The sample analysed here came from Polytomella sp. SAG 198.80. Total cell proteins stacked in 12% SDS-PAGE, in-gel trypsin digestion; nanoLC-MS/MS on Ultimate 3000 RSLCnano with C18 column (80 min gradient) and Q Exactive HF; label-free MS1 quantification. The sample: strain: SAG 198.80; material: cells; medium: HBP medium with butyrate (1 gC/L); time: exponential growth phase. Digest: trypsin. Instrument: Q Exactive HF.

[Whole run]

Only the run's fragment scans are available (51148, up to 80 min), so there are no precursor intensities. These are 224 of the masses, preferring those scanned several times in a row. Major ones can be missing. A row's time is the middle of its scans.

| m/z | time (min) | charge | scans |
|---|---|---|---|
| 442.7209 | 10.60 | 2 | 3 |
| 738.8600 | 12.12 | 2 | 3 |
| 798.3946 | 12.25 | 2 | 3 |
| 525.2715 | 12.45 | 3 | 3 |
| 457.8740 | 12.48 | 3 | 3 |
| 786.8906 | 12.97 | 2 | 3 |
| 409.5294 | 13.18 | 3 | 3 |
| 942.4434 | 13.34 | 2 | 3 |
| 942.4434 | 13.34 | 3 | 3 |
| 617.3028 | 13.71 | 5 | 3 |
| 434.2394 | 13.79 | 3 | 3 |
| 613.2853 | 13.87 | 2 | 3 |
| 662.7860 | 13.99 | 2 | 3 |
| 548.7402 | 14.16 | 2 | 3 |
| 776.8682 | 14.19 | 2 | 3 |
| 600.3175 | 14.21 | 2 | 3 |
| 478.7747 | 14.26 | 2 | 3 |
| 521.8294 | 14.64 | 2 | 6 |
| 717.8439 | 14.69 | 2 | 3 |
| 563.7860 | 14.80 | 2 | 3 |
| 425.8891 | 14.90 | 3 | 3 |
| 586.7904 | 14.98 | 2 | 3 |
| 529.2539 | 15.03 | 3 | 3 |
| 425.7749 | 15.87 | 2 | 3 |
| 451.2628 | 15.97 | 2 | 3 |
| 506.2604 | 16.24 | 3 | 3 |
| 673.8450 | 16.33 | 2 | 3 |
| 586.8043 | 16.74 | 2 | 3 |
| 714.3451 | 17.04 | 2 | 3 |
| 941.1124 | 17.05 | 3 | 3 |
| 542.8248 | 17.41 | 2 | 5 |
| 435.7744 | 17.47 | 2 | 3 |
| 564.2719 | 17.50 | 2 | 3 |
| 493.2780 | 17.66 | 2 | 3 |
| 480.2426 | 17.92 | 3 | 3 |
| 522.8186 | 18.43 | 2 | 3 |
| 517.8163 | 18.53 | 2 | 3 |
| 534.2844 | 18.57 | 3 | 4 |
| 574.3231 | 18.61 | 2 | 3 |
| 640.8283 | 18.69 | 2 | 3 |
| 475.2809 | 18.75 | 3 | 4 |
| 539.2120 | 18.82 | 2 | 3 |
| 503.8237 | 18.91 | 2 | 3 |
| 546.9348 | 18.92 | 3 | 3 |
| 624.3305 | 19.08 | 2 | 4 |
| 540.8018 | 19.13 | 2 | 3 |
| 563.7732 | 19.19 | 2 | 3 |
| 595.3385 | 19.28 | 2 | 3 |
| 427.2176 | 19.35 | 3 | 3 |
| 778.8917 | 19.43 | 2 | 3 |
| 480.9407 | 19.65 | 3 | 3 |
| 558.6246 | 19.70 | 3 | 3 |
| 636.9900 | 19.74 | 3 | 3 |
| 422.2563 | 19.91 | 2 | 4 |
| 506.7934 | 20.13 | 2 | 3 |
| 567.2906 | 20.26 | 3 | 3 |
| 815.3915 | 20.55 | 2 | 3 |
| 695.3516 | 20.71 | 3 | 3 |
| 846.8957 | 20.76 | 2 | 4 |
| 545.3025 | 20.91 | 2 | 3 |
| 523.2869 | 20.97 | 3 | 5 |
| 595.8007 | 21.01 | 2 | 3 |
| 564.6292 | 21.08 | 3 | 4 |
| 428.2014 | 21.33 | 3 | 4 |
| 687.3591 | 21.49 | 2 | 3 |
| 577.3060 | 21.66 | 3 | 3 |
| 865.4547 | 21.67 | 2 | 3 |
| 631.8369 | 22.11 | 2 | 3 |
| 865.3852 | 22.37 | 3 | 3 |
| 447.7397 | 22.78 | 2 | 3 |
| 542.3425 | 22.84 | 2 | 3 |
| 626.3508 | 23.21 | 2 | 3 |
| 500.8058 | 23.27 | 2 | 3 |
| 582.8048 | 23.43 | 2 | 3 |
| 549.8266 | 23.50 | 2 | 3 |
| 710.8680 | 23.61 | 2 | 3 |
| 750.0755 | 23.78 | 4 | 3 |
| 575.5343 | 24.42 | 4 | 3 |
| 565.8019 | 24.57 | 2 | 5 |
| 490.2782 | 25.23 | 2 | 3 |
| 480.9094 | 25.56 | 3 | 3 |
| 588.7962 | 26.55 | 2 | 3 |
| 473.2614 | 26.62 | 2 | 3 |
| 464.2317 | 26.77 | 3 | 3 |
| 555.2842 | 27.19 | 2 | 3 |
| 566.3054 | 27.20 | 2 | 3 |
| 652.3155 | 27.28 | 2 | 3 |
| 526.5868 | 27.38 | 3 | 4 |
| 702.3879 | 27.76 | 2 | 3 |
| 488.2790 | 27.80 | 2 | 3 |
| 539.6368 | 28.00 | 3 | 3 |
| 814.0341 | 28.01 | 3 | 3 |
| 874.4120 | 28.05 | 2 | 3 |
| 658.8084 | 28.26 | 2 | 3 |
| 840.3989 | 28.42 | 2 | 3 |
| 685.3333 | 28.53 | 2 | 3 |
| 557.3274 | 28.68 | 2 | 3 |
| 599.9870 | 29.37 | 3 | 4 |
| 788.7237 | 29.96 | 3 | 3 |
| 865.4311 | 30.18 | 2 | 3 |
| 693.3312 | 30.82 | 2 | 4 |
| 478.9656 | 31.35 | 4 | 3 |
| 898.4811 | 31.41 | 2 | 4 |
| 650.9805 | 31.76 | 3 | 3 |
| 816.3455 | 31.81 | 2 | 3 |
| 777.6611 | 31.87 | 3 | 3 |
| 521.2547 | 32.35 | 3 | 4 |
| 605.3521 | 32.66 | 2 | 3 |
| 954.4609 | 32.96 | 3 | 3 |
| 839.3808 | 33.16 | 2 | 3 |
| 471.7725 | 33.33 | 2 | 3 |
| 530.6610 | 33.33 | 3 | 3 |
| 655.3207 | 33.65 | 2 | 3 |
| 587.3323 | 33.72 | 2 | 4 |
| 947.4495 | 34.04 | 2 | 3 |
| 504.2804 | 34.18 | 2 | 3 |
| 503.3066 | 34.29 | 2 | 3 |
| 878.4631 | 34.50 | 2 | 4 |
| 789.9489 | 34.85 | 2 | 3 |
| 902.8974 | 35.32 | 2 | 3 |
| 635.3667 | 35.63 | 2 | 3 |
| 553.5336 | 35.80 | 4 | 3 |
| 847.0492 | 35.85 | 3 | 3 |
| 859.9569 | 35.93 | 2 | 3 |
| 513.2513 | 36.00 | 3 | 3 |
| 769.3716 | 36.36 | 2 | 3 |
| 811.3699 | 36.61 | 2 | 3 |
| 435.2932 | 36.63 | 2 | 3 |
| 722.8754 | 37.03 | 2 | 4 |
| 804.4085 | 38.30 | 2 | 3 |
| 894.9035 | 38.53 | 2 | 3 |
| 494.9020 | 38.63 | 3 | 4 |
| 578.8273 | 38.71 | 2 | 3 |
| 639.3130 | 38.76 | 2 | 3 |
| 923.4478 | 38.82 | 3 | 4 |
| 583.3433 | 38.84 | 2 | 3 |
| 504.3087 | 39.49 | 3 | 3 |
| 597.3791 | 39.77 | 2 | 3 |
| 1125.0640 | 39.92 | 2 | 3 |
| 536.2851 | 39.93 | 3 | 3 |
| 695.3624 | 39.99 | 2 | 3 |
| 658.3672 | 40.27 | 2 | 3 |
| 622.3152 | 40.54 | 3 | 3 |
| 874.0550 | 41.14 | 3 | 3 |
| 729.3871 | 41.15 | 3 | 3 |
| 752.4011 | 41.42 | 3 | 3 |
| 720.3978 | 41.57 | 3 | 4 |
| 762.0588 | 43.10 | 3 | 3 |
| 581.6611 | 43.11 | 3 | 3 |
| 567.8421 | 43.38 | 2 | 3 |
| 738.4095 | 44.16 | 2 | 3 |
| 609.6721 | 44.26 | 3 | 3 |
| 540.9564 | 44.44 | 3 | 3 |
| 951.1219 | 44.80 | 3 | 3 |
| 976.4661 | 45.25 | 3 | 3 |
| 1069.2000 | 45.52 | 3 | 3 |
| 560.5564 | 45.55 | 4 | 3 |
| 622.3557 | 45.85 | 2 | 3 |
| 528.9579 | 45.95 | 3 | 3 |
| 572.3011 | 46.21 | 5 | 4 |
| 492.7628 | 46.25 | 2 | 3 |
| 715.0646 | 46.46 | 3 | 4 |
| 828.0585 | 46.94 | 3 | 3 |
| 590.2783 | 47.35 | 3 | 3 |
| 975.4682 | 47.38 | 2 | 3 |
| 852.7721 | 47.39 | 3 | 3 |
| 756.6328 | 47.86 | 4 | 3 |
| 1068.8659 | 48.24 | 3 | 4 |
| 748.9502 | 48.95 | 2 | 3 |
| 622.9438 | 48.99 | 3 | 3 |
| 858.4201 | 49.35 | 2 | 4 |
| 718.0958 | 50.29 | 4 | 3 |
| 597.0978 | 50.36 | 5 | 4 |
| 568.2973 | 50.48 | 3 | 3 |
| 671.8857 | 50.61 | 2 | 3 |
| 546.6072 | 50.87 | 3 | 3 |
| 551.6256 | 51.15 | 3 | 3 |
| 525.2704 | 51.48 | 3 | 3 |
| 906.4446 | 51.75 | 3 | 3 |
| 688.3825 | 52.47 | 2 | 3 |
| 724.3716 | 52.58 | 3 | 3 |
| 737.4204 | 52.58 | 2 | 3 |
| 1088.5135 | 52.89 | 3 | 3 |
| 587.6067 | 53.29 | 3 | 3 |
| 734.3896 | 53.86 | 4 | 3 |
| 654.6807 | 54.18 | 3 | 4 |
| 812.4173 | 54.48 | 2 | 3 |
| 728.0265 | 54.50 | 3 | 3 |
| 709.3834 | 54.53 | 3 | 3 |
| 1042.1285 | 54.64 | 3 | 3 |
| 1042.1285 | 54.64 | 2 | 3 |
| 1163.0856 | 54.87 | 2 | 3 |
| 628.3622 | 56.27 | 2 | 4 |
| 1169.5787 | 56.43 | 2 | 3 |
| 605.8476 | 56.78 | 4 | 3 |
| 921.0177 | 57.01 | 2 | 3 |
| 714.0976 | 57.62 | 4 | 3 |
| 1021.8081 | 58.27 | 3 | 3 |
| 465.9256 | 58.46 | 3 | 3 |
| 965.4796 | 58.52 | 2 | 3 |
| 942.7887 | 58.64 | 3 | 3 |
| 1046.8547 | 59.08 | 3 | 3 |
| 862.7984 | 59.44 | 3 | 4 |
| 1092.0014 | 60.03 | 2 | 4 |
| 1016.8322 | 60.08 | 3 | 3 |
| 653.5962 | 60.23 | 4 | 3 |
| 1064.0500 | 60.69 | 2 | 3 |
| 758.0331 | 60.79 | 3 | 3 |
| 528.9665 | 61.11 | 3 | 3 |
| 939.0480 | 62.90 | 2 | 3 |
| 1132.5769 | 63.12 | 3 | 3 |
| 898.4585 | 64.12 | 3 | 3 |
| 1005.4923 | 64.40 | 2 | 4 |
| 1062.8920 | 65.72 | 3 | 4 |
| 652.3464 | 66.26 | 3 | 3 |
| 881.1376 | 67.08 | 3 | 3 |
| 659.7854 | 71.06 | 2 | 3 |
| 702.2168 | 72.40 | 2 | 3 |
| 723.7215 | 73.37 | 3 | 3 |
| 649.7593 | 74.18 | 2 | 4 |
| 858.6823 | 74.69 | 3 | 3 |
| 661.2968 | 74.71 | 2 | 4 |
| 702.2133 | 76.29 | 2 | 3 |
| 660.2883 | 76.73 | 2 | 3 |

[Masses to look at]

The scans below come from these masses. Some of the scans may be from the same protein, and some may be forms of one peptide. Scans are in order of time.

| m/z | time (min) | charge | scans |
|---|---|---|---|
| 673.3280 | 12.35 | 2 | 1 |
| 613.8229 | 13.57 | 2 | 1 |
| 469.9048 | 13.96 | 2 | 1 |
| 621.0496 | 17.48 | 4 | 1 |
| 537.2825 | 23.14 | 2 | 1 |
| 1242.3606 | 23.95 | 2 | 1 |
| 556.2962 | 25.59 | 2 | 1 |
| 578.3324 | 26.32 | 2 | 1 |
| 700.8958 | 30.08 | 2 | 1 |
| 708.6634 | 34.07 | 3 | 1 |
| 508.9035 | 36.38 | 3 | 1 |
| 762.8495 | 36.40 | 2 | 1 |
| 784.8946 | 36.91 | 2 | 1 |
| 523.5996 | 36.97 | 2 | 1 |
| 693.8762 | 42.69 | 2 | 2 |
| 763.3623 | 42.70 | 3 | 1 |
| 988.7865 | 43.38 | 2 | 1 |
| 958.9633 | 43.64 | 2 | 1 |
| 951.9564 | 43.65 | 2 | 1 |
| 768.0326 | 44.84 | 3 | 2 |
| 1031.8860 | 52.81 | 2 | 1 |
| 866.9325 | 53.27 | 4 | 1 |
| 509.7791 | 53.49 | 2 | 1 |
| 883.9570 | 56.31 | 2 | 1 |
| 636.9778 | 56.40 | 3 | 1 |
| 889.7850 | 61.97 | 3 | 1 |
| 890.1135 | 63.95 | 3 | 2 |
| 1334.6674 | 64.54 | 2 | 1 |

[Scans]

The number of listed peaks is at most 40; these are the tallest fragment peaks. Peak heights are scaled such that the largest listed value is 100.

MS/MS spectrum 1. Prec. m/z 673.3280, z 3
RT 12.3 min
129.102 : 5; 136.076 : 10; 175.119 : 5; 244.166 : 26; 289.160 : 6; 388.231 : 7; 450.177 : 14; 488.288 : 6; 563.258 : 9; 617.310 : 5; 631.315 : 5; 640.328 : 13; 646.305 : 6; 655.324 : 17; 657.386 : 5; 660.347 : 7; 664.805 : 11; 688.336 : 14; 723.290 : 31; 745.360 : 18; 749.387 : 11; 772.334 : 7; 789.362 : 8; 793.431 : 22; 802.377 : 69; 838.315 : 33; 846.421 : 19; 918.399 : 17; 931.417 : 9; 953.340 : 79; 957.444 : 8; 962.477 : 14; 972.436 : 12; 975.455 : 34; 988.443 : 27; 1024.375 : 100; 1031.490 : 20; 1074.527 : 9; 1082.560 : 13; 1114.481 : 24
Peak assignments: 175.12 y_1 +R, 289.16 y_3 +GG, 388.23 y_4 +V, 631.32 y_6 +NE, 688.34 y_7 +G, 745.36 y_8 +G, 802.38 y_9 +G, 931.42 y_10 +E, 988.44 y_11 +G
First choice: ALLKDATEEGGEGGGNEVGGR at M+2, 90%

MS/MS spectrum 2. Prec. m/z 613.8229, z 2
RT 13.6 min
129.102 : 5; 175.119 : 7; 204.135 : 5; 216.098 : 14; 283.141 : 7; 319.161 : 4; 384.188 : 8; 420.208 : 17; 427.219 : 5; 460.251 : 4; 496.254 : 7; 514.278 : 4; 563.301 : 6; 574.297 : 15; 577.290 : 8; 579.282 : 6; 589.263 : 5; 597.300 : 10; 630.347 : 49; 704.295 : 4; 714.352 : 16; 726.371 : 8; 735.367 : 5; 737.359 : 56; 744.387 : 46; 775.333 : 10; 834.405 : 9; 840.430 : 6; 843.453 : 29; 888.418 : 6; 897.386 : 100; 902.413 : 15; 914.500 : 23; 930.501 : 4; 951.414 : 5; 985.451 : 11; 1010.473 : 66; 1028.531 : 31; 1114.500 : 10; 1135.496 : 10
Peak assignments: 204.14 y_2 +GK, 319.16 y_3 +D, 420.21 y_4 +T, 630.35 y_6 +PI, 744.39 y_7 +N, 843.45 y_8 +V, 914.50 y_9 +A, 1028.53 y_10 +N, 563.30 y_11++ +P, 384.19 b_4, 597.30 b_6 +VN, 129.10 y_1-H2O, 726.37 y_7-H2O, 579.28 b_6-H2O, 283.14 int. PNA, 427.22 int. PITD, 496.25 int. PNAVN
First choice: TPNAVNPITDGK, 99%
Apparently also in the isolation window: TNLC[+57.0215]YNAVDR, 2+, precursor 613.29. Ions: 175.12 y_1, 216.10 b_2, 460.25 y_4, 574.30 y_5, 737.36 y_6, 897.39 y_7, 1010.47 y_8

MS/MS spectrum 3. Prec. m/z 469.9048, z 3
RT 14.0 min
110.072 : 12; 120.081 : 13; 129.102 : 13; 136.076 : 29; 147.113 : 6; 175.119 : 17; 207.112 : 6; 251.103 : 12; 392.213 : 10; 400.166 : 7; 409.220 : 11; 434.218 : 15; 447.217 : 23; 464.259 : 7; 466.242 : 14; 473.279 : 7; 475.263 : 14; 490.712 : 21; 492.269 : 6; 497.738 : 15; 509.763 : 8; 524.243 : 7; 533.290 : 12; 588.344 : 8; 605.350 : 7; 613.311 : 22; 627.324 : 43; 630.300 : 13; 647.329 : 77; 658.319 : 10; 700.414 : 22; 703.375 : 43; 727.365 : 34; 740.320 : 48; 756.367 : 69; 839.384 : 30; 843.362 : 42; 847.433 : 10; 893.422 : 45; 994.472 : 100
Peak assignments: 175.12 y_1 +R, 464.26 y_4 +AFA, 627.32 y_5 +Y, 756.37 y_6 +E, 893.42 y_7 +H, 447.22 y_7++, 994.47 y_8 +T, 497.74 y_8++, 110.07 immonium H, 120.08 immonium F, 136.08 immonium Y
First choice: VNTVTHEYAFAR, 99%

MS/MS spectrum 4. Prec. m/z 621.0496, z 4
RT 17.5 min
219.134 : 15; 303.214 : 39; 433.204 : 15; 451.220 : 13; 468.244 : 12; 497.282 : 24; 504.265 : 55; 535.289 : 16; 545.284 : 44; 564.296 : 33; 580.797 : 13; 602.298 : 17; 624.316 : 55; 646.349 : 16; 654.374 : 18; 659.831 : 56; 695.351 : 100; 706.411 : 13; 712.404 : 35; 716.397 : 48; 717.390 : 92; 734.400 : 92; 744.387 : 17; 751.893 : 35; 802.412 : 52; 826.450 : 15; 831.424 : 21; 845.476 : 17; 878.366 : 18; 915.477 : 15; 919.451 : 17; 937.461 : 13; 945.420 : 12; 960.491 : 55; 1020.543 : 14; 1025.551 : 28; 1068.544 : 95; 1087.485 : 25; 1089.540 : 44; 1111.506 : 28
Peak assignments: 303.21 y_2 +KR, 646.35 y_5 +EVD, 717.39 y_6 +A, 845.48 y_7 +K, 1089.54 y_9 +ED, 545.28 y_9++, 580.80 y_10++ +A, 624.32 y_11++ +S, 659.83 y_12++ +A, 695.35 y_13++ +A, 751.89 y_14++ +L, 802.41 y_15++ +T, 535.29 y_15+++, 878.37 b_8
First choice: YEGVANDETLAASAEDKAEVDKR, 99%

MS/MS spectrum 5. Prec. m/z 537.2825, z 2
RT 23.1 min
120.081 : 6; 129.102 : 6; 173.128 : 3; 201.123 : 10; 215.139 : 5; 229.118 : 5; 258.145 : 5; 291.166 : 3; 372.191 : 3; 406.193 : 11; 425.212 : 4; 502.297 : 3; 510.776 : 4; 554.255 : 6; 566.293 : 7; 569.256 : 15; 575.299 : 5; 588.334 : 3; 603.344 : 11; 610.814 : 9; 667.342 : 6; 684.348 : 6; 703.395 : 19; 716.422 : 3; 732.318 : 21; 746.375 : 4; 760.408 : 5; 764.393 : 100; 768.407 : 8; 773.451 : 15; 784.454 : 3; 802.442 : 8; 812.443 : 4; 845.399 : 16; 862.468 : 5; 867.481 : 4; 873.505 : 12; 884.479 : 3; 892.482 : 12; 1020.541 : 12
Peak assignments: 502.30 y_4, 603.34 y_5 +T, 716.42 y_6 +L, 773.45 y_7 +G, 884.48 y_8-NH3, 554.26 b_6-H2O
First choice: GDQGLTDLVR, 90%

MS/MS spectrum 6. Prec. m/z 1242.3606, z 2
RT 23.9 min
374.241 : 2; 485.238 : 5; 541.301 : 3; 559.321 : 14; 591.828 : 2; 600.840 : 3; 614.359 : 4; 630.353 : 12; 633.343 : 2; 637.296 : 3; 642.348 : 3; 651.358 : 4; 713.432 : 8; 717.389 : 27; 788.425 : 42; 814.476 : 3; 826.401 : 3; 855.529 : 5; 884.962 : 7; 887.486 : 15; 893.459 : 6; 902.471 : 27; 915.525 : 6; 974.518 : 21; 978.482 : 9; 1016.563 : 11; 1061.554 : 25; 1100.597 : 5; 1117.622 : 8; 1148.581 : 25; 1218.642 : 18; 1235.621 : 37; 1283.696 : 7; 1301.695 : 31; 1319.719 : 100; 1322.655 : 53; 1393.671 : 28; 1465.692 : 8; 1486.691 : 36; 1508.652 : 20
Peak assignments: nothing assigned
First choice: not identified

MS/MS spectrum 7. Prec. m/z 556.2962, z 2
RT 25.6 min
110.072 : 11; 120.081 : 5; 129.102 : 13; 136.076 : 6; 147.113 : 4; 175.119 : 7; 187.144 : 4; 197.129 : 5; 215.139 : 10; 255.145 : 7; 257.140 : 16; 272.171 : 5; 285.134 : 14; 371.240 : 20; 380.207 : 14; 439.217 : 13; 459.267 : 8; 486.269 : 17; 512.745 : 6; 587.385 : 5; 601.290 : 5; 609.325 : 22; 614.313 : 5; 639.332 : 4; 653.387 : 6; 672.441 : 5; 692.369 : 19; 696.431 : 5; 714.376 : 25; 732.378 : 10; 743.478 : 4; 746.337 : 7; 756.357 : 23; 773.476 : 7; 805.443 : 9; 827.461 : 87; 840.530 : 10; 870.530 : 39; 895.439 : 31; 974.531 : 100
Peak assignments: 175.12 y_1 +R, 272.17 y_2 +P, 371.24 y_3 +V, 486.27 y_4 +D, 601.29 y_5 +D, 714.38 y_6 +I, 827.46 y_7 +L, 974.53 y_8 +F, 285.13 b_2 +HF, 255.15 y_2-NH3, 380.21 b_3-H2O, 257.14 a_2, 197.13 int. VP, 110.07 immonium H, 120.08 immonium F
First choice: HFLIDDVPR, 99%

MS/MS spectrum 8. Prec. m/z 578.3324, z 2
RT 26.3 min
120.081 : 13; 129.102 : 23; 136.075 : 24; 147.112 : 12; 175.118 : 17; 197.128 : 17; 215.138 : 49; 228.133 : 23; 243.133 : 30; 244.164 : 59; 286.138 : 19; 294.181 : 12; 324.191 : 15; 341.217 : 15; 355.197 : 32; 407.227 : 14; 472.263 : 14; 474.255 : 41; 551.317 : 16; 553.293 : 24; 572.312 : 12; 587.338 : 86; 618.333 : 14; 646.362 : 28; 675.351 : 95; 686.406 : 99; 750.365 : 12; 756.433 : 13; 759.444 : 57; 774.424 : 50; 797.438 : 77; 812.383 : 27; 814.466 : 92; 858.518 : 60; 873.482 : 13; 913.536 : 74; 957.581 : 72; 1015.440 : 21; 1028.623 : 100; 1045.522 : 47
Peak assignments: 147.11 y_1 +K, 244.16 y_2 +P, 474.26 y_4 +TE, 587.34 y_5 +L, 686.41 y_6 +V, 814.47 y_7 +Q, 913.54 y_8 +V, 243.13 b_2 +EL, 129.10 y_1-H2O, 355.20 y_3-H2O, 797.44 y_7-NH3, 324.19 b_3-H2O, 551.32 b_5-H2O, 215.14 a_2, 228.13 int. VQ, 341.22 int. LVQ
First choice: ELVQVLTEPK, 99%
Apparently also in the isolation window: KAVVIQVPFR, 2+, precursor 578.86. Ions: 175.12 y_1, 646.36 y_5, 759.44 y_6, 858.52 y_7, 957.58 y_8, 1028.62 y_9

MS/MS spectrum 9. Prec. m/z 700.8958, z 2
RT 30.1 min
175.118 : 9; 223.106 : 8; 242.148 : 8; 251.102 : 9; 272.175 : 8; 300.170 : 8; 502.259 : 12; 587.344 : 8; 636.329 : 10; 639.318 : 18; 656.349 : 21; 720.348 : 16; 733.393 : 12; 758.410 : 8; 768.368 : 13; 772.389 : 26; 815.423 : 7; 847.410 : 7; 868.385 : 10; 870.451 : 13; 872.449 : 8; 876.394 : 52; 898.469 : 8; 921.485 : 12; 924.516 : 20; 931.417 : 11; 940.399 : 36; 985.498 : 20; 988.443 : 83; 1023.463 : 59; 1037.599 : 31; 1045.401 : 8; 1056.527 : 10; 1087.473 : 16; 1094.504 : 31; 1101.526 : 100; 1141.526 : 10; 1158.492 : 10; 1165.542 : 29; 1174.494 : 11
Peak assignments: 924.52 y_8, 1037.60 y_9 +I, 251.10 b_2 +SY, 223.11 a_2
First choice: SYIINTAQLLHK, 90%

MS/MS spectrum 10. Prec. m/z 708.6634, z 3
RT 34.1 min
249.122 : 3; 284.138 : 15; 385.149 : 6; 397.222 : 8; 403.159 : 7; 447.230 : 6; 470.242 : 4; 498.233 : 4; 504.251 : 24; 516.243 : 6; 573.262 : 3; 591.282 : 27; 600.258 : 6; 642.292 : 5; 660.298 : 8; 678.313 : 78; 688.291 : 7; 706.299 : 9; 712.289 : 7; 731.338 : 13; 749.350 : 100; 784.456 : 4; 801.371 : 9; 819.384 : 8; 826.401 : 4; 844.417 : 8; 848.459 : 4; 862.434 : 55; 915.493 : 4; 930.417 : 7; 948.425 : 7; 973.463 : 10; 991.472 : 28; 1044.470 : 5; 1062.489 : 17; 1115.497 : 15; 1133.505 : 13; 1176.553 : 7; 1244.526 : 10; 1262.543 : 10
Peak assignments: 447.23 y_4, 504.25 y_5 +G, 678.31 y_7 +SS, 749.35 y_8 +A, 862.43 y_9 +I, 991.47 y_10 +E, 1176.55 y_12 +NA, 706.30 b_7, 819.38 b_8 +I, 948.43 b_9 +E, 1133.51 b_11 +NA, 1262.54 b_12 +E, 660.30 y_7-H2O, 731.34 y_8-H2O, 844.42 y_9-H2O, 973.46 y_10-H2O, 403.16 b_4-H2O, 516.24 b_5-H2O, 573.26 b_6-H2O, 688.29 b_7-H2O, 801.37 b_8-H2O, 930.42 b_9-H2O, 1044.47 b_10-H2O, 1115.50 b_11-H2O, 1244.53 b_12-H2O, 249.12 a_2, 1062.49 p++
First choice: EFGSIGDIENAEIASSGGQSR, 99%

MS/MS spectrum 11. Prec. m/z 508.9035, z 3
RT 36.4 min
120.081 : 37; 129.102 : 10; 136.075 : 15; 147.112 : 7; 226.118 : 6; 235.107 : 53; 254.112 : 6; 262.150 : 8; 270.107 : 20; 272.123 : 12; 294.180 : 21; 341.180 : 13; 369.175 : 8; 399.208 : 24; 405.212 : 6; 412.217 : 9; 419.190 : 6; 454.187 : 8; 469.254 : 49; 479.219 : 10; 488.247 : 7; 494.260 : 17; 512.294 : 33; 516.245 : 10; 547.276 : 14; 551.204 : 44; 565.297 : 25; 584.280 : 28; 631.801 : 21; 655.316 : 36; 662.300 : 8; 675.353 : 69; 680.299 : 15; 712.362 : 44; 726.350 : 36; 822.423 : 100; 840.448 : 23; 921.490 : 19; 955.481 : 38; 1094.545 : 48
Peak assignments: 147.11 y_1 +K, 294.18 y_2 +F, 494.26 y_4 +AE, 565.30 y_5 +A, 712.36 y_6 +F, 840.45 y_7 +K, 955.48 y_8 +D, 631.80 y_11++ +GSY, 129.10 y_1-H2O, 405.21 y_3-H2O, 547.28 y_5-H2O, 412.22 y_7-NH3++, 235.11 a_2, 254.11 int. AAE-H2O, 272.12 int. AAE, 419.19 int. FAAE, 120.08 immonium F, 136.08 immonium Y
First choice: DFGSYDKFAAEFK, 99%

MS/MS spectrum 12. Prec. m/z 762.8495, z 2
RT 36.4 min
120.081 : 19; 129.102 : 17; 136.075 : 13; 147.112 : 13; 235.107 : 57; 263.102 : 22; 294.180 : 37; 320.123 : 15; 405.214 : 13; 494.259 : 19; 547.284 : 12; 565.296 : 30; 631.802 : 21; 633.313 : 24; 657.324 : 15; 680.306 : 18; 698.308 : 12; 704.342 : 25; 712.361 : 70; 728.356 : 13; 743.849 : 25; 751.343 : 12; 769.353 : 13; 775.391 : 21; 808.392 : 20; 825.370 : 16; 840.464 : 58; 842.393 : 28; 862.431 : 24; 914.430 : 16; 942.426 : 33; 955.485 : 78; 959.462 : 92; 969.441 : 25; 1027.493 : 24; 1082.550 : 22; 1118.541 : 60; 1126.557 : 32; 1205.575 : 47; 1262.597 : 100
Same neutral mass as scan 11, at another charge and at about the same time. Recurring here: scan 11's y_1, y_2, y_4, y_5, y_6, y_7, y_8 and y_11++.
Peak assignments: 147.11 y_1 +K, 294.18 y_2 +F, 494.26 y_4 +AE, 565.30 y_5 +A, 712.36 y_6 +F, 840.46 y_7 +K, 955.49 y_8 +D, 1118.54 y_9 +Y, 1205.58 y_10 +S, 1262.60 y_11 +G, 631.80 y_11++, 263.10 b_2 +DF, 320.12 b_3 +G, 129.10 y_1-H2O, 405.21 y_3-H2O, 547.28 y_5-H2O, 235.11 a_2, 120.08 immonium F, 136.08 immonium Y
First choice: DFGSYDKFAAEFK, 99%

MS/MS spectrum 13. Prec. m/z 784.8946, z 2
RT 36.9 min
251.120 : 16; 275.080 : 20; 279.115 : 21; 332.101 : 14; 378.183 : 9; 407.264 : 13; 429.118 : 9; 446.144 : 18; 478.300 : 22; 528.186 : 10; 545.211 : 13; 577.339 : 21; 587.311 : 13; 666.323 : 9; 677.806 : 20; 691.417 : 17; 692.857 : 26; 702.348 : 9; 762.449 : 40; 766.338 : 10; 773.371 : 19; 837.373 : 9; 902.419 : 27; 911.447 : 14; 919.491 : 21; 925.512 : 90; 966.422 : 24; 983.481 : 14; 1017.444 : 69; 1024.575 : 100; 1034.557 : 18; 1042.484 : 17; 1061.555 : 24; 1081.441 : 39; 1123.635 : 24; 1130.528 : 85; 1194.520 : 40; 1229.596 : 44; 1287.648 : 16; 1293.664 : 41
Peak assignments: 407.26 y_3 +FLK, 478.30 y_4 +A, 691.42 y_6 +NV, 762.45 y_7 +A, 925.51 y_8 +Y, 1024.58 y_9 +V, 1123.64 y_10 +V, 275.08 b_2 +NC[+57.0215], 332.10 b_3 +G, 446.14 b_4 +N, 545.21 b_5 +V, 429.12 b_4-NH3, 528.19 b_5-NH3
First choice: NC[+57.0215]GNVVYANVAFLK, 99%

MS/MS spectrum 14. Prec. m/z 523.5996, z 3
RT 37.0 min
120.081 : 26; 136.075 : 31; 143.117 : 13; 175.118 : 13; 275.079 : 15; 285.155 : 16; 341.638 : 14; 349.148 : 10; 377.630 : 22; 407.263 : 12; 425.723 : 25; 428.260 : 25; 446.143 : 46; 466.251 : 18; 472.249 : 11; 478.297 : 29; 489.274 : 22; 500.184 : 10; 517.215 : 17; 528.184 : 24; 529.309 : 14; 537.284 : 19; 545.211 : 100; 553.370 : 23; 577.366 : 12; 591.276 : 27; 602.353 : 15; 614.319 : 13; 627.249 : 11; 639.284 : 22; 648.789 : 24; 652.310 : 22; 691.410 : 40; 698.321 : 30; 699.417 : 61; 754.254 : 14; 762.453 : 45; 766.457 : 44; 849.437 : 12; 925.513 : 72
The same neutral mass as scan 13, in a different charge state and at about the same time. Recurring here: that scan's b_2, b_4, b_5, y_3, y_4, y_6, y_7 and y_8.
Peak assignments: 407.26 y_3 +FLK, 478.30 y_4 +A, 577.37 y_5 +V, 691.41 y_6 +N, 762.45 y_7 +A, 925.51 y_8 +Y, 275.08 b_2 +NC[+57.0215], 446.14 b_4 +GN, 545.21 b_5 +V, 528.18 b_5-NH3, 627.25 b_6-NH3, 517.22 a_5, 285.16 int. ANV, 349.15 int. YAN, 120.08 immonium F, 136.08 immonium Y
First choice: NC[+57.0215]GNVVYANVAFLK, 99%

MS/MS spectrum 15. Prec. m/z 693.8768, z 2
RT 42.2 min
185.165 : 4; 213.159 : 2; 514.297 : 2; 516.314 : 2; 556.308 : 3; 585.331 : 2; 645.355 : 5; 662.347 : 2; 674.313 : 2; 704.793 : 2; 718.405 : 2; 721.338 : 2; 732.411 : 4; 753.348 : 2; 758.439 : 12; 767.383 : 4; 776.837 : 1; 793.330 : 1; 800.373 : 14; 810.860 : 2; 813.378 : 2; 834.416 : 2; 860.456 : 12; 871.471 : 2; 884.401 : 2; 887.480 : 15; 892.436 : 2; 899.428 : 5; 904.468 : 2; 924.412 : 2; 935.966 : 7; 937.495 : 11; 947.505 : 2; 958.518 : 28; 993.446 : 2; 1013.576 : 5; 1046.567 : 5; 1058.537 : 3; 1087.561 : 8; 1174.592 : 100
Peak assignments: 516.31 y_4, 645.36 y_5 +E, 758.44 y_6 +L, 887.48 y_7 +E, 958.52 y_8 +A, 1087.56 y_9 +E, 1174.59 y_10 +S, 213.16 b_2 +LV, 185.17 a_2
First choice: LVSEAELEEVLR, 99%

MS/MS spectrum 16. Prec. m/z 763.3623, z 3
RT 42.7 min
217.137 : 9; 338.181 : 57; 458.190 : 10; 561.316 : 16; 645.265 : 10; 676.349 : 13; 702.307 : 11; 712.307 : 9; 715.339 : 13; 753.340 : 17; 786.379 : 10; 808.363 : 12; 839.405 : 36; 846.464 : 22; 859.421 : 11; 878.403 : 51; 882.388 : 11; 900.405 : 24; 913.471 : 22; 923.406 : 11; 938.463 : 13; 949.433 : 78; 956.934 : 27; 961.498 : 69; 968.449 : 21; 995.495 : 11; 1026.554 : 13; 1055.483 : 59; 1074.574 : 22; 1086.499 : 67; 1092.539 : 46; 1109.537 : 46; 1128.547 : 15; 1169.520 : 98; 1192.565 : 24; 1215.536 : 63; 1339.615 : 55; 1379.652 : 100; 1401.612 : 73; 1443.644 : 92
Peak assignments: 338.18 y_2 +YR, 715.34 y_5 +YVD, 878.40 y_6 +Y, 949.43 y_7 +A, 1086.50 y_8 +H, 1215.54 y_9 +E, 1401.61 y_10 +W, 808.36 y_12++ +DV, 1339.62 b_11, 923.41 y_14-H2O++
First choice: TPILTM[+15.9949]DVWEHAYYVDYR, 90%

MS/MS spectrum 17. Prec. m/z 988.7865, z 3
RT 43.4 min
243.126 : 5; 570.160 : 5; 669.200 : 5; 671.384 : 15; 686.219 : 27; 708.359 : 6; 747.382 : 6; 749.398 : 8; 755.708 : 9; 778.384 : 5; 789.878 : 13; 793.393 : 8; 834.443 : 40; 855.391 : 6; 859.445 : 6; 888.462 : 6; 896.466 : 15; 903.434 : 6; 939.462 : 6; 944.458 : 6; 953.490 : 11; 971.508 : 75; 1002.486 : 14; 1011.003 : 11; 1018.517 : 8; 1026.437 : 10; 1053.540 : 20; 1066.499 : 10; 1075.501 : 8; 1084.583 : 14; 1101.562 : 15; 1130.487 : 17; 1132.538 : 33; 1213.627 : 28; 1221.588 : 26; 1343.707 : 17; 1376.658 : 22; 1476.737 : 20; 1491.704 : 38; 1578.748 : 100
Peak assignments: 671.38 y_6, 834.44 y_7 +Y, 971.51 y_8 +H, 1084.58 y_9 +I, 1213.63 y_10 +E, 1491.70 y_12 +DY, 1578.75 y_13 +S, 789.88 y_13++, 903.43 y_15++ +NI, 953.49 y_8-H2O, 944.46 y_16-NH3++, 1066.50 y_18-NH3++, 686.22 b_6-NH3
First choice: QNC[+57.0215]DNALEDVNISDYEIHYITNPAR, 90%

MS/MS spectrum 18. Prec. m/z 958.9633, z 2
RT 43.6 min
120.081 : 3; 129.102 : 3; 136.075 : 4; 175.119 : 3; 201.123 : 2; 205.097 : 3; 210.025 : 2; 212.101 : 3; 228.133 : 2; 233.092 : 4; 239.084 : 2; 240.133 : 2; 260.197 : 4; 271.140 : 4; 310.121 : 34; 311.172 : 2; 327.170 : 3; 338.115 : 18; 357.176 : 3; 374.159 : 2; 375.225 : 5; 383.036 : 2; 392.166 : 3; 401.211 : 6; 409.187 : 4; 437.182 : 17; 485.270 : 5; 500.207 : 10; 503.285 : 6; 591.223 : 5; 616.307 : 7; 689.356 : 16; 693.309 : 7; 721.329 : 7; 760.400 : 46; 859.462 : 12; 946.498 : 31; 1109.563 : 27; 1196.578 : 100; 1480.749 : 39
Peak assignments: 260.20 y_2 +LK, 375.23 y_3 +D, 503.29 y_4 +Q, 689.36 y_5 +W, 760.40 y_6 +A, 859.46 y_7 +V, 946.50 y_8 +S, 1109.56 y_9 +Y, 1196.58 y_10 +S, 1480.75 y_13 +GNL, 338.12 b_2 +C[+71.0371]Y, 437.18 b_3 +V, 721.33 b_6 +GNL, 129.10 y_1-H2O, 485.27 y_4-H2O, 591.22 b_5-NH3, 310.12 a_2, 409.19 a_3, 201.12 int. LS, 228.13 int. NL, 271.14 int. VGN, 357.18 int. QDL, 136.08 immonium Y
First choice: C[+71.0371]YVGNLSYSVAWQDLK, 75% or other, 25%

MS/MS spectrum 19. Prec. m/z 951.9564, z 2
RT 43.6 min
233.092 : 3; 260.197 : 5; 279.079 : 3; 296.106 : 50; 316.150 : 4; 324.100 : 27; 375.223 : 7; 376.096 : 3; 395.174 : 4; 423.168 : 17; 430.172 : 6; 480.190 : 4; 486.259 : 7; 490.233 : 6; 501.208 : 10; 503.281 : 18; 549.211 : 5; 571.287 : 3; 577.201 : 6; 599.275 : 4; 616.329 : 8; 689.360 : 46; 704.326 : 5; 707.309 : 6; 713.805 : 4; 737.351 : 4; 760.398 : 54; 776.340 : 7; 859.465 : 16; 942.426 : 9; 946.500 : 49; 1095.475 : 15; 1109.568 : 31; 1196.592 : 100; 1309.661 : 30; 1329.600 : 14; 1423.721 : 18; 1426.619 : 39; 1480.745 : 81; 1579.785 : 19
Peak assignments: 260.20 y_2 +LK, 375.22 y_3 +D, 503.28 y_4 +Q, 689.36 y_5 +W, 760.40 y_6 +A, 859.47 y_7 +V, 946.50 y_8 +S, 1109.57 y_9 +Y, 1196.59 y_10 +S, 1423.72 y_12 +NL, 1480.75 y_13 +G, 324.10 b_2 +C[+57.0215]Y, 423.17 b_3 +V, 480.19 b_4 +G, 486.26 y_4-NH3, 577.20 b_5-NH3, 776.34 b_7-H2O, 296.11 a_2, 395.17 a_3, 430.17 int. WQD, 501.21 int. AWQD
First choice: C[+57.0215]YVGNLSYSVAWQDLK, 99%

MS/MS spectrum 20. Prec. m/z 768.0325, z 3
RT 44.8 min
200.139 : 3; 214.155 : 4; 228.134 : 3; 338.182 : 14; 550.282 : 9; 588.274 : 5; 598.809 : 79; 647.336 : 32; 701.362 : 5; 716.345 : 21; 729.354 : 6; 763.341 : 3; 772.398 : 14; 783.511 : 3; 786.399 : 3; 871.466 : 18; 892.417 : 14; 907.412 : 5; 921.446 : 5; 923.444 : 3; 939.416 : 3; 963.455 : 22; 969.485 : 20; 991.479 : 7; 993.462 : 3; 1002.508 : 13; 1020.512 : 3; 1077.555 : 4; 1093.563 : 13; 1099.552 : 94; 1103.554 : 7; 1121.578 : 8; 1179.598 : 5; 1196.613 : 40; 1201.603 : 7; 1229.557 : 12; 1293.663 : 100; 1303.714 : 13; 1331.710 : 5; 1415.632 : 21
Peak assignments: nothing assigned
First choice: unidentified

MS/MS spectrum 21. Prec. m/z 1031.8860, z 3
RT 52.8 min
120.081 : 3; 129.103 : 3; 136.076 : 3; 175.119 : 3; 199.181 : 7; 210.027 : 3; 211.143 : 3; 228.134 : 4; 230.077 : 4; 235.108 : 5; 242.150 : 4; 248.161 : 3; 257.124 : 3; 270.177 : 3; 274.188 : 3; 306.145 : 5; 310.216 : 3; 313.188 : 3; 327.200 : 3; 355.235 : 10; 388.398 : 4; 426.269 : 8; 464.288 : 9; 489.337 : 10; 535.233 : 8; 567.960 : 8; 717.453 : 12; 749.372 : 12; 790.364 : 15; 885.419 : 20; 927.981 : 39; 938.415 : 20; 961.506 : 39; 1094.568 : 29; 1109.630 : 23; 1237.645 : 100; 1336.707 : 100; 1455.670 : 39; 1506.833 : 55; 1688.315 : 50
Peak assignments: 248.16 y_2 +TK, 489.34 y_4 +KI, 717.45 y_6 +ID, 961.51 y_8 +DE, 1237.65 y_10 +YI, 1336.71 y_11 +V, 1506.83 y_13 +GI, 355.24 b_3 +LLQ, 426.27 b_4 +A, 129.10 y_1-H2O, 199.18 a_2, 257.12 int. AAN, 313.19 int. LQA, 136.08 immonium Y
First choice: LLQAANYNLEQAQQGIVYIDEIDKITK at M+2, 85% or other, 15%

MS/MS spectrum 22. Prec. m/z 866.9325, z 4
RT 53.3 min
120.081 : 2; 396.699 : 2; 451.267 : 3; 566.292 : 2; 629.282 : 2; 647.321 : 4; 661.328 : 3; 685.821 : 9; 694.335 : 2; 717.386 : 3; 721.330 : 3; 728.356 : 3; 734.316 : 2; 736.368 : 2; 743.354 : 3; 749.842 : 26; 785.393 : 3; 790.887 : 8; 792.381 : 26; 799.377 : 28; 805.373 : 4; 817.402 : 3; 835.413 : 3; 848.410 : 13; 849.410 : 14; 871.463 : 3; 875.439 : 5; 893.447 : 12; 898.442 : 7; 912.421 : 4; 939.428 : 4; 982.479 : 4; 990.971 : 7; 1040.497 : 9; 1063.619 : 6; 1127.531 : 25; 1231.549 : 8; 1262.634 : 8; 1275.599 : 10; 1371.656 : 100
Peak assignments: 451.27 y_3 +LYR, 566.29 y_4 +D, 792.38 y_6 +PE, 396.70 y_6++, 893.45 y_7 +T, 1040.50 y_8 +F, 1127.53 y_9 +S, 1371.66 y_11 +PF, 835.41 y_14++ +QGI, 912.42 b_8, 629.28 b_13++, 685.82 b_14++ +L, 749.84 b_15++ +Q, 799.38 b_16++ +V, 898.44 b_18++ +VV, 990.97 b_20++ +QG, 875.44 y_7-H2O, 982.48 b_20-NH3++, 120.08 immonium F
First choice: TSTHQNKN[+0.9840]GGSSGLQVVVQGIPFSFTPEDLYR, 75% or TSTHQN[+0.9840]KNGGSSGLQVVVQGIPFSFTPEDLYR, 10%
Localization is not certain.

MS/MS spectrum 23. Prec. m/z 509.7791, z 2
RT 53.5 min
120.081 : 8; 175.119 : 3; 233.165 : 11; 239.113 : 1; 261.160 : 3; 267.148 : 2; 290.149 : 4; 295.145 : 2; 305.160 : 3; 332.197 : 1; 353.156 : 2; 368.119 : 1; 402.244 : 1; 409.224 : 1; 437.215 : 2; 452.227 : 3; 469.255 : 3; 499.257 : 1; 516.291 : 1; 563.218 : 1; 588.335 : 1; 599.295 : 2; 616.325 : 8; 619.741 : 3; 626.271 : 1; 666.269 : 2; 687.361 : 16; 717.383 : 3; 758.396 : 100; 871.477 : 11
Peak assignments: 175.12 y_1 +R, 469.26 y_3 +FF, 616.33 y_4 +F, 687.36 y_5 +A, 758.40 y_6 +A, 871.48 y_7 +I, 261.16 b_2 +FI, 332.20 b_3 +A, 305.16 y_2-NH3, 452.23 y_3-NH3, 599.30 y_4-NH3, 233.17 a_2, 267.15 int. FF-CO, 290.15 int. AAF, 295.15 int. FF, 437.22 int. AAFF, 120.08 immonium F
First choice: FIAAFFFR, 99%

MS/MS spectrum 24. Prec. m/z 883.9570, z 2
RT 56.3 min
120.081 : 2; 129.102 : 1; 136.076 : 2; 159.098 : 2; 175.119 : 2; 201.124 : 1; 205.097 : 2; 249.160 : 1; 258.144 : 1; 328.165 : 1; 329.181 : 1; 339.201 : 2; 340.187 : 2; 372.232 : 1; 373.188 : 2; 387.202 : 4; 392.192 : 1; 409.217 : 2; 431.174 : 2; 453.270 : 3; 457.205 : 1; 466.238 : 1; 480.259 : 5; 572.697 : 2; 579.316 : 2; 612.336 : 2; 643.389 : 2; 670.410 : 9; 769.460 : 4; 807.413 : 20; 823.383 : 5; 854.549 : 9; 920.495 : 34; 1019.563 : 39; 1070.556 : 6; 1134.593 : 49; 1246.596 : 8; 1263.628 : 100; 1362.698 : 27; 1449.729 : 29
Peak assignments: 175.12 y_1 +R, 409.22 y_3 +YA, 480.26 y_4 +A, 579.32 y_5 +V, 807.41 y_7 +NN, 920.50 y_8 +L, 1019.56 y_9 +V, 1134.59 y_10 +D, 1263.63 y_11 +E, 1362.70 y_12 +V, 1449.73 y_13 +S, 205.10 b_2 +FG, 392.19 y_3-NH3, 1246.60 y_11-NH3, 387.20 b_4-H2O, 201.12 int. LS, 258.14 int. GLS, 431.17 int. SVED, 120.08 immonium F, 136.08 immonium Y
First choice: FGLSVEDVLNNVAYAR, 99%

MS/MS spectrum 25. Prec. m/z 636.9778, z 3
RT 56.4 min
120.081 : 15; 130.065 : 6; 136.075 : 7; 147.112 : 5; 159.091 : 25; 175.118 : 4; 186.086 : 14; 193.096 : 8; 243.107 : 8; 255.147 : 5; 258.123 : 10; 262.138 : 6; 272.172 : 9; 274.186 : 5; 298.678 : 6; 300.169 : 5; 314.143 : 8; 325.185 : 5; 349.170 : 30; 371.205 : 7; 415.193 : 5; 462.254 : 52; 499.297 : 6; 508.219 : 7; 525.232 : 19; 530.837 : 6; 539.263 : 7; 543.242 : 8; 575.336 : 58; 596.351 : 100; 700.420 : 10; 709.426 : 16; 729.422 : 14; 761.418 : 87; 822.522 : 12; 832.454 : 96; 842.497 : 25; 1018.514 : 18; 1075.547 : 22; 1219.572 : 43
Peak assignments: nothing assigned
First choice: none found

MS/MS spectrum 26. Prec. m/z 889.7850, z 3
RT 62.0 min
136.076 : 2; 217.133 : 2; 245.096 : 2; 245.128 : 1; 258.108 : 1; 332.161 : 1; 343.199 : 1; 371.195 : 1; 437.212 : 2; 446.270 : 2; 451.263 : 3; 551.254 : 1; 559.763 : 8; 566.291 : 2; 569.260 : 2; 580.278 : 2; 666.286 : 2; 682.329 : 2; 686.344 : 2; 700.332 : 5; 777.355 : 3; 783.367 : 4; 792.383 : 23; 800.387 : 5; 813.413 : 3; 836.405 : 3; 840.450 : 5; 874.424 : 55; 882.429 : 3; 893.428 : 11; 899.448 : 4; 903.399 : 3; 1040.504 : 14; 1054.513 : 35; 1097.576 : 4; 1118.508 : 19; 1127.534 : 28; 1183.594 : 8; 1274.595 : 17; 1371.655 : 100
Peak assignments: 451.26 y_3 +LYR, 566.29 y_4 +D, 792.38 y_6 +PE, 893.43 y_7 +T, 1040.50 y_8 +F, 1127.53 y_9 +S, 1274.60 y_10 +F, 1371.66 y_11 +P, 686.34 y_11++, 800.39 b_9, 899.45 b_10 +V, 1183.59 b_13 +VQG, 783.37 b_9-NH3, 882.43 b_10-NH3, 217.13 int. PF-CO, 245.13 int. PF, 332.16 int. PFS, 136.08 immonium Y
First choice: NGGSSGLQVVVQGIPFSFTPEDLYR, 90%

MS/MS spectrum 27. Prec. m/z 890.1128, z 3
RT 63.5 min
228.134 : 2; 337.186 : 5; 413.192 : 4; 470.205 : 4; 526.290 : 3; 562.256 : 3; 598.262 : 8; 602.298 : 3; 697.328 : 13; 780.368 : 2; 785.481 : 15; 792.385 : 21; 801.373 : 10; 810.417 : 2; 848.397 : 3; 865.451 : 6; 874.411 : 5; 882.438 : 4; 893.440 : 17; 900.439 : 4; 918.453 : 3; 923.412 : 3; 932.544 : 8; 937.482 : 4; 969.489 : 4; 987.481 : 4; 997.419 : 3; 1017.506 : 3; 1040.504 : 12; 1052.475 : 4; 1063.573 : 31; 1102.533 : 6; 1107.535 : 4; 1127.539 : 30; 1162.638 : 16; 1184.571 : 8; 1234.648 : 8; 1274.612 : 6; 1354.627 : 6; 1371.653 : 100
Relative to scan 26, the neutral mass is about 0.98 Da heavier. Recurring here: that scan's y_6, y_7, y_8, y_9, y_10 and y_11. Moved by the same mass: that scan's b_9 to 801.37, b_10 to 900.44, b_13 to 1184.57.
Peak assignments: 792.39 y_6, 893.44 y_7 +T, 1040.50 y_8 +F, 1127.54 y_9 +S, 1274.61 y_10 +F, 1371.65 y_11 +P, 801.37 b_9, 900.44 b_10 +V, 1184.57 b_13 +VQG, 1354.63 y_11-NH3, 882.44 b_10-H2O, 228.13 int. QV
First choice: N[+0.9840]GGSSGLQVVVQGIPFSFTPEDLYR, 75% or other, 25%

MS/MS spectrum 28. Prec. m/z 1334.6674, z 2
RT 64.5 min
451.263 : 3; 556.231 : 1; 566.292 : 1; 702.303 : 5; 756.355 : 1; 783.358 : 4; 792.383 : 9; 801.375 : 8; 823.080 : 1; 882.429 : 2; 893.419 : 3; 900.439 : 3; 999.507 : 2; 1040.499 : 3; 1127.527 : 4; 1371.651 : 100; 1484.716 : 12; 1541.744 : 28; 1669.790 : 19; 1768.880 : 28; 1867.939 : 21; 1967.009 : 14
Relative to scan 26, the neutral mass is about 0.99 Da heavier. The peaks in common include scan 26's y_3, y_4, y_6, y_7, y_8, y_9 and y_11. Shifted by that mass: that scan's b_9 to 801.38, b_10 to 900.44.
Peak assignments: 451.26 y_3 +LYR, 566.29 y_4 +D, 792.38 y_6 +PE, 893.42 y_7 +T, 1040.50 y_8 +F, 1127.53 y_9 +S, 1371.65 y_11 +PF, 1484.72 y_12 +I, 1541.74 y_13 +G, 1669.79 y_14 +Q, 1768.88 y_15 +V, 1867.94 y_16 +V, 1967.01 y_17 +V, 702.30 b_8, 801.38 b_9 +V, 900.44 b_10 +V, 999.51 b_11 +V, 556.23 b_7-H2O, 783.36 b_9-H2O, 882.43 b_10-H2O
First choice: N[+0.9840]GGSSGLQVVVQGIPFSFTPEDLYR, 95%

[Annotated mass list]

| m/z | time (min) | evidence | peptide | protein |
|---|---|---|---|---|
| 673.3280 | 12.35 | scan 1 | ALLKDATEEGGEGGGNEVGGR at M+2 | Clp ATPase C-terminal domain-containing protein (A0A7S0VM34) |
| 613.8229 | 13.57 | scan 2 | TPNAVNPITDGK | Superoxide dismutase (A6XGW3) |
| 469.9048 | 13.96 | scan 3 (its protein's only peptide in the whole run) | VNTVTHEYAFAR | Uncharacterized protein (A0A7S0YK07) (rests on one peptide) |
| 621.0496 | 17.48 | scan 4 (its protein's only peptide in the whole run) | YEGVANDETLAASAEDKAEVDKR | RRM domain-containing protein (A0A7S0YDF2) (rests on one peptide) |
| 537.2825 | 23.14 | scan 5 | GDQGLTDLVR | Uncharacterized protein (A0A7S0UTY2) |
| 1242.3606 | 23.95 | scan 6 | not assigned | - |
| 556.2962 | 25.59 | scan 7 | HFLIDDVPR | Uncharacterized protein (A0A7S0UTY2) |
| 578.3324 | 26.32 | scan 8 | ELVQVLTEPK | Clp ATPase C-terminal domain-containing protein (A0A7S0VM34) |
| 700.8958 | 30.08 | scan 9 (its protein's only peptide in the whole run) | SYIINTAQLLHK | OPA3-like protein (A0A7S0YP67) (rests on one peptide) |
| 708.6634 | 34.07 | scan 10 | EFGSIGDIENAEIASSGGQSR | RRM domain-containing protein (A0A7S0YB34) |
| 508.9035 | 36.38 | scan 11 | DFGSYDKFAAEFK | Superoxide dismutase (A6XGW3) |
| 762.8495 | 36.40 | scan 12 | DFGSYDKFAAEFK | Superoxide dismutase (A6XGW3) |
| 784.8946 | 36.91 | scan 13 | NC[+57.0215]GNVVYANVAFLK | RRM domain-containing protein (A0A7S0YB34) |
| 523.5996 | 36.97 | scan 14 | NC[+57.0215]GNVVYANVAFLK | RRM domain-containing protein (A0A7S0YB34) |
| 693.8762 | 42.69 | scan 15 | LVSEAELEEVLR | Clp ATPase C-terminal domain-containing protein (A0A7S0VM34) |
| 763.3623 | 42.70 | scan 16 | TPILTM[+15.9949]DVWEHAYYVDYR | Superoxide dismutase (A6XGW3) |
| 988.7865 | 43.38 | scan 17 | QNC[+57.0215]DNALEDVNISDYEIHYITNPAR | Uncharacterized protein (A0A7S0UTY2) |
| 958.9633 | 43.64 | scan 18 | C[+71.0371]YVGNLSYSVAWQDLK (uncertain) | RRM domain-containing protein (A0A7S0YB34), if the peptide is right |
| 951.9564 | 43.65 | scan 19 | C[+57.0215]YVGNLSYSVAWQDLK | RRM domain-containing protein (A0A7S0YB34) |
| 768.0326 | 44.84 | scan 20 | not assigned | - |
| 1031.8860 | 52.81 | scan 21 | LLQAANYNLEQAQQGIVYIDEIDKITK at M+2 | Clp ATPase C-terminal domain-containing protein (A0A7S0VM34) |
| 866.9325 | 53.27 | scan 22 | TSTHQNKN[+0.9840]GGSSGLQVVVQGIPFSFTPEDLYR (site uncertain) | RRM domain-containing protein (A0A7S0YB34) |
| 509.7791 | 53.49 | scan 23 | FIAAFFFR | Uncharacterized protein (A0A7S0UTY2) |
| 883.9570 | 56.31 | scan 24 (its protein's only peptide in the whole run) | FGLSVEDVLNNVAYAR | DNA repair protein RAD51 homolog (A0A7S0YJI7) (rests on one peptide) |
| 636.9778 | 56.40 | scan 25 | not assigned | - |
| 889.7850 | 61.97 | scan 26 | NGGSSGLQVVVQGIPFSFTPEDLYR | RRM domain-containing protein (A0A7S0YB34) |
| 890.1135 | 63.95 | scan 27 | N[+0.9840]GGSSGLQVVVQGIPFSFTPEDLYR (uncertain) | RRM domain-containing protein (A0A7S0YB34), if the peptide is right |
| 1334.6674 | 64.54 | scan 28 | N[+0.9840]GGSSGLQVVVQGIPFSFTPEDLYR | RRM domain-containing protein (A0A7S0YB34) |

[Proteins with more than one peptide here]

- Scans 1, 8, 15 and 21: 4 peptides of Clp ATPase C-terminal domain-containing protein (PPAR00522_LOCUS21883, A0A7S0VM34, Polytomella parva). These scans cover residues 446-472, 573-593, 672-681 and 762-773 of its 797 residues.
- Scans 2, 11, 12 and 16: 3 peptides of Superoxide dismutase (A6XGW3, Polytomella parva). These scans cover residues 88-100 and 127-156 of its 156 residues.
- Scans 5, 7, 17 and 23: 4 peptides of Uncharacterized protein (PPAR00522_LOCUS7803, A0A7S0UTY2, Polytomella parva). These scans cover residues 219-226, 320-328, 342-366 and 396-405 of its 555 residues.
- Scans 10, 13, 14, 19, 22, 26 and 28: 5 peptides of RRM domain-containing protein (PPAR00522_LOCUS3053, A0A7S0YB34, Polytomella parva). These scans cover residues 13-28, 33-46 and 96-148 of its 186 residues. Scans 18 and 27 may belong here too.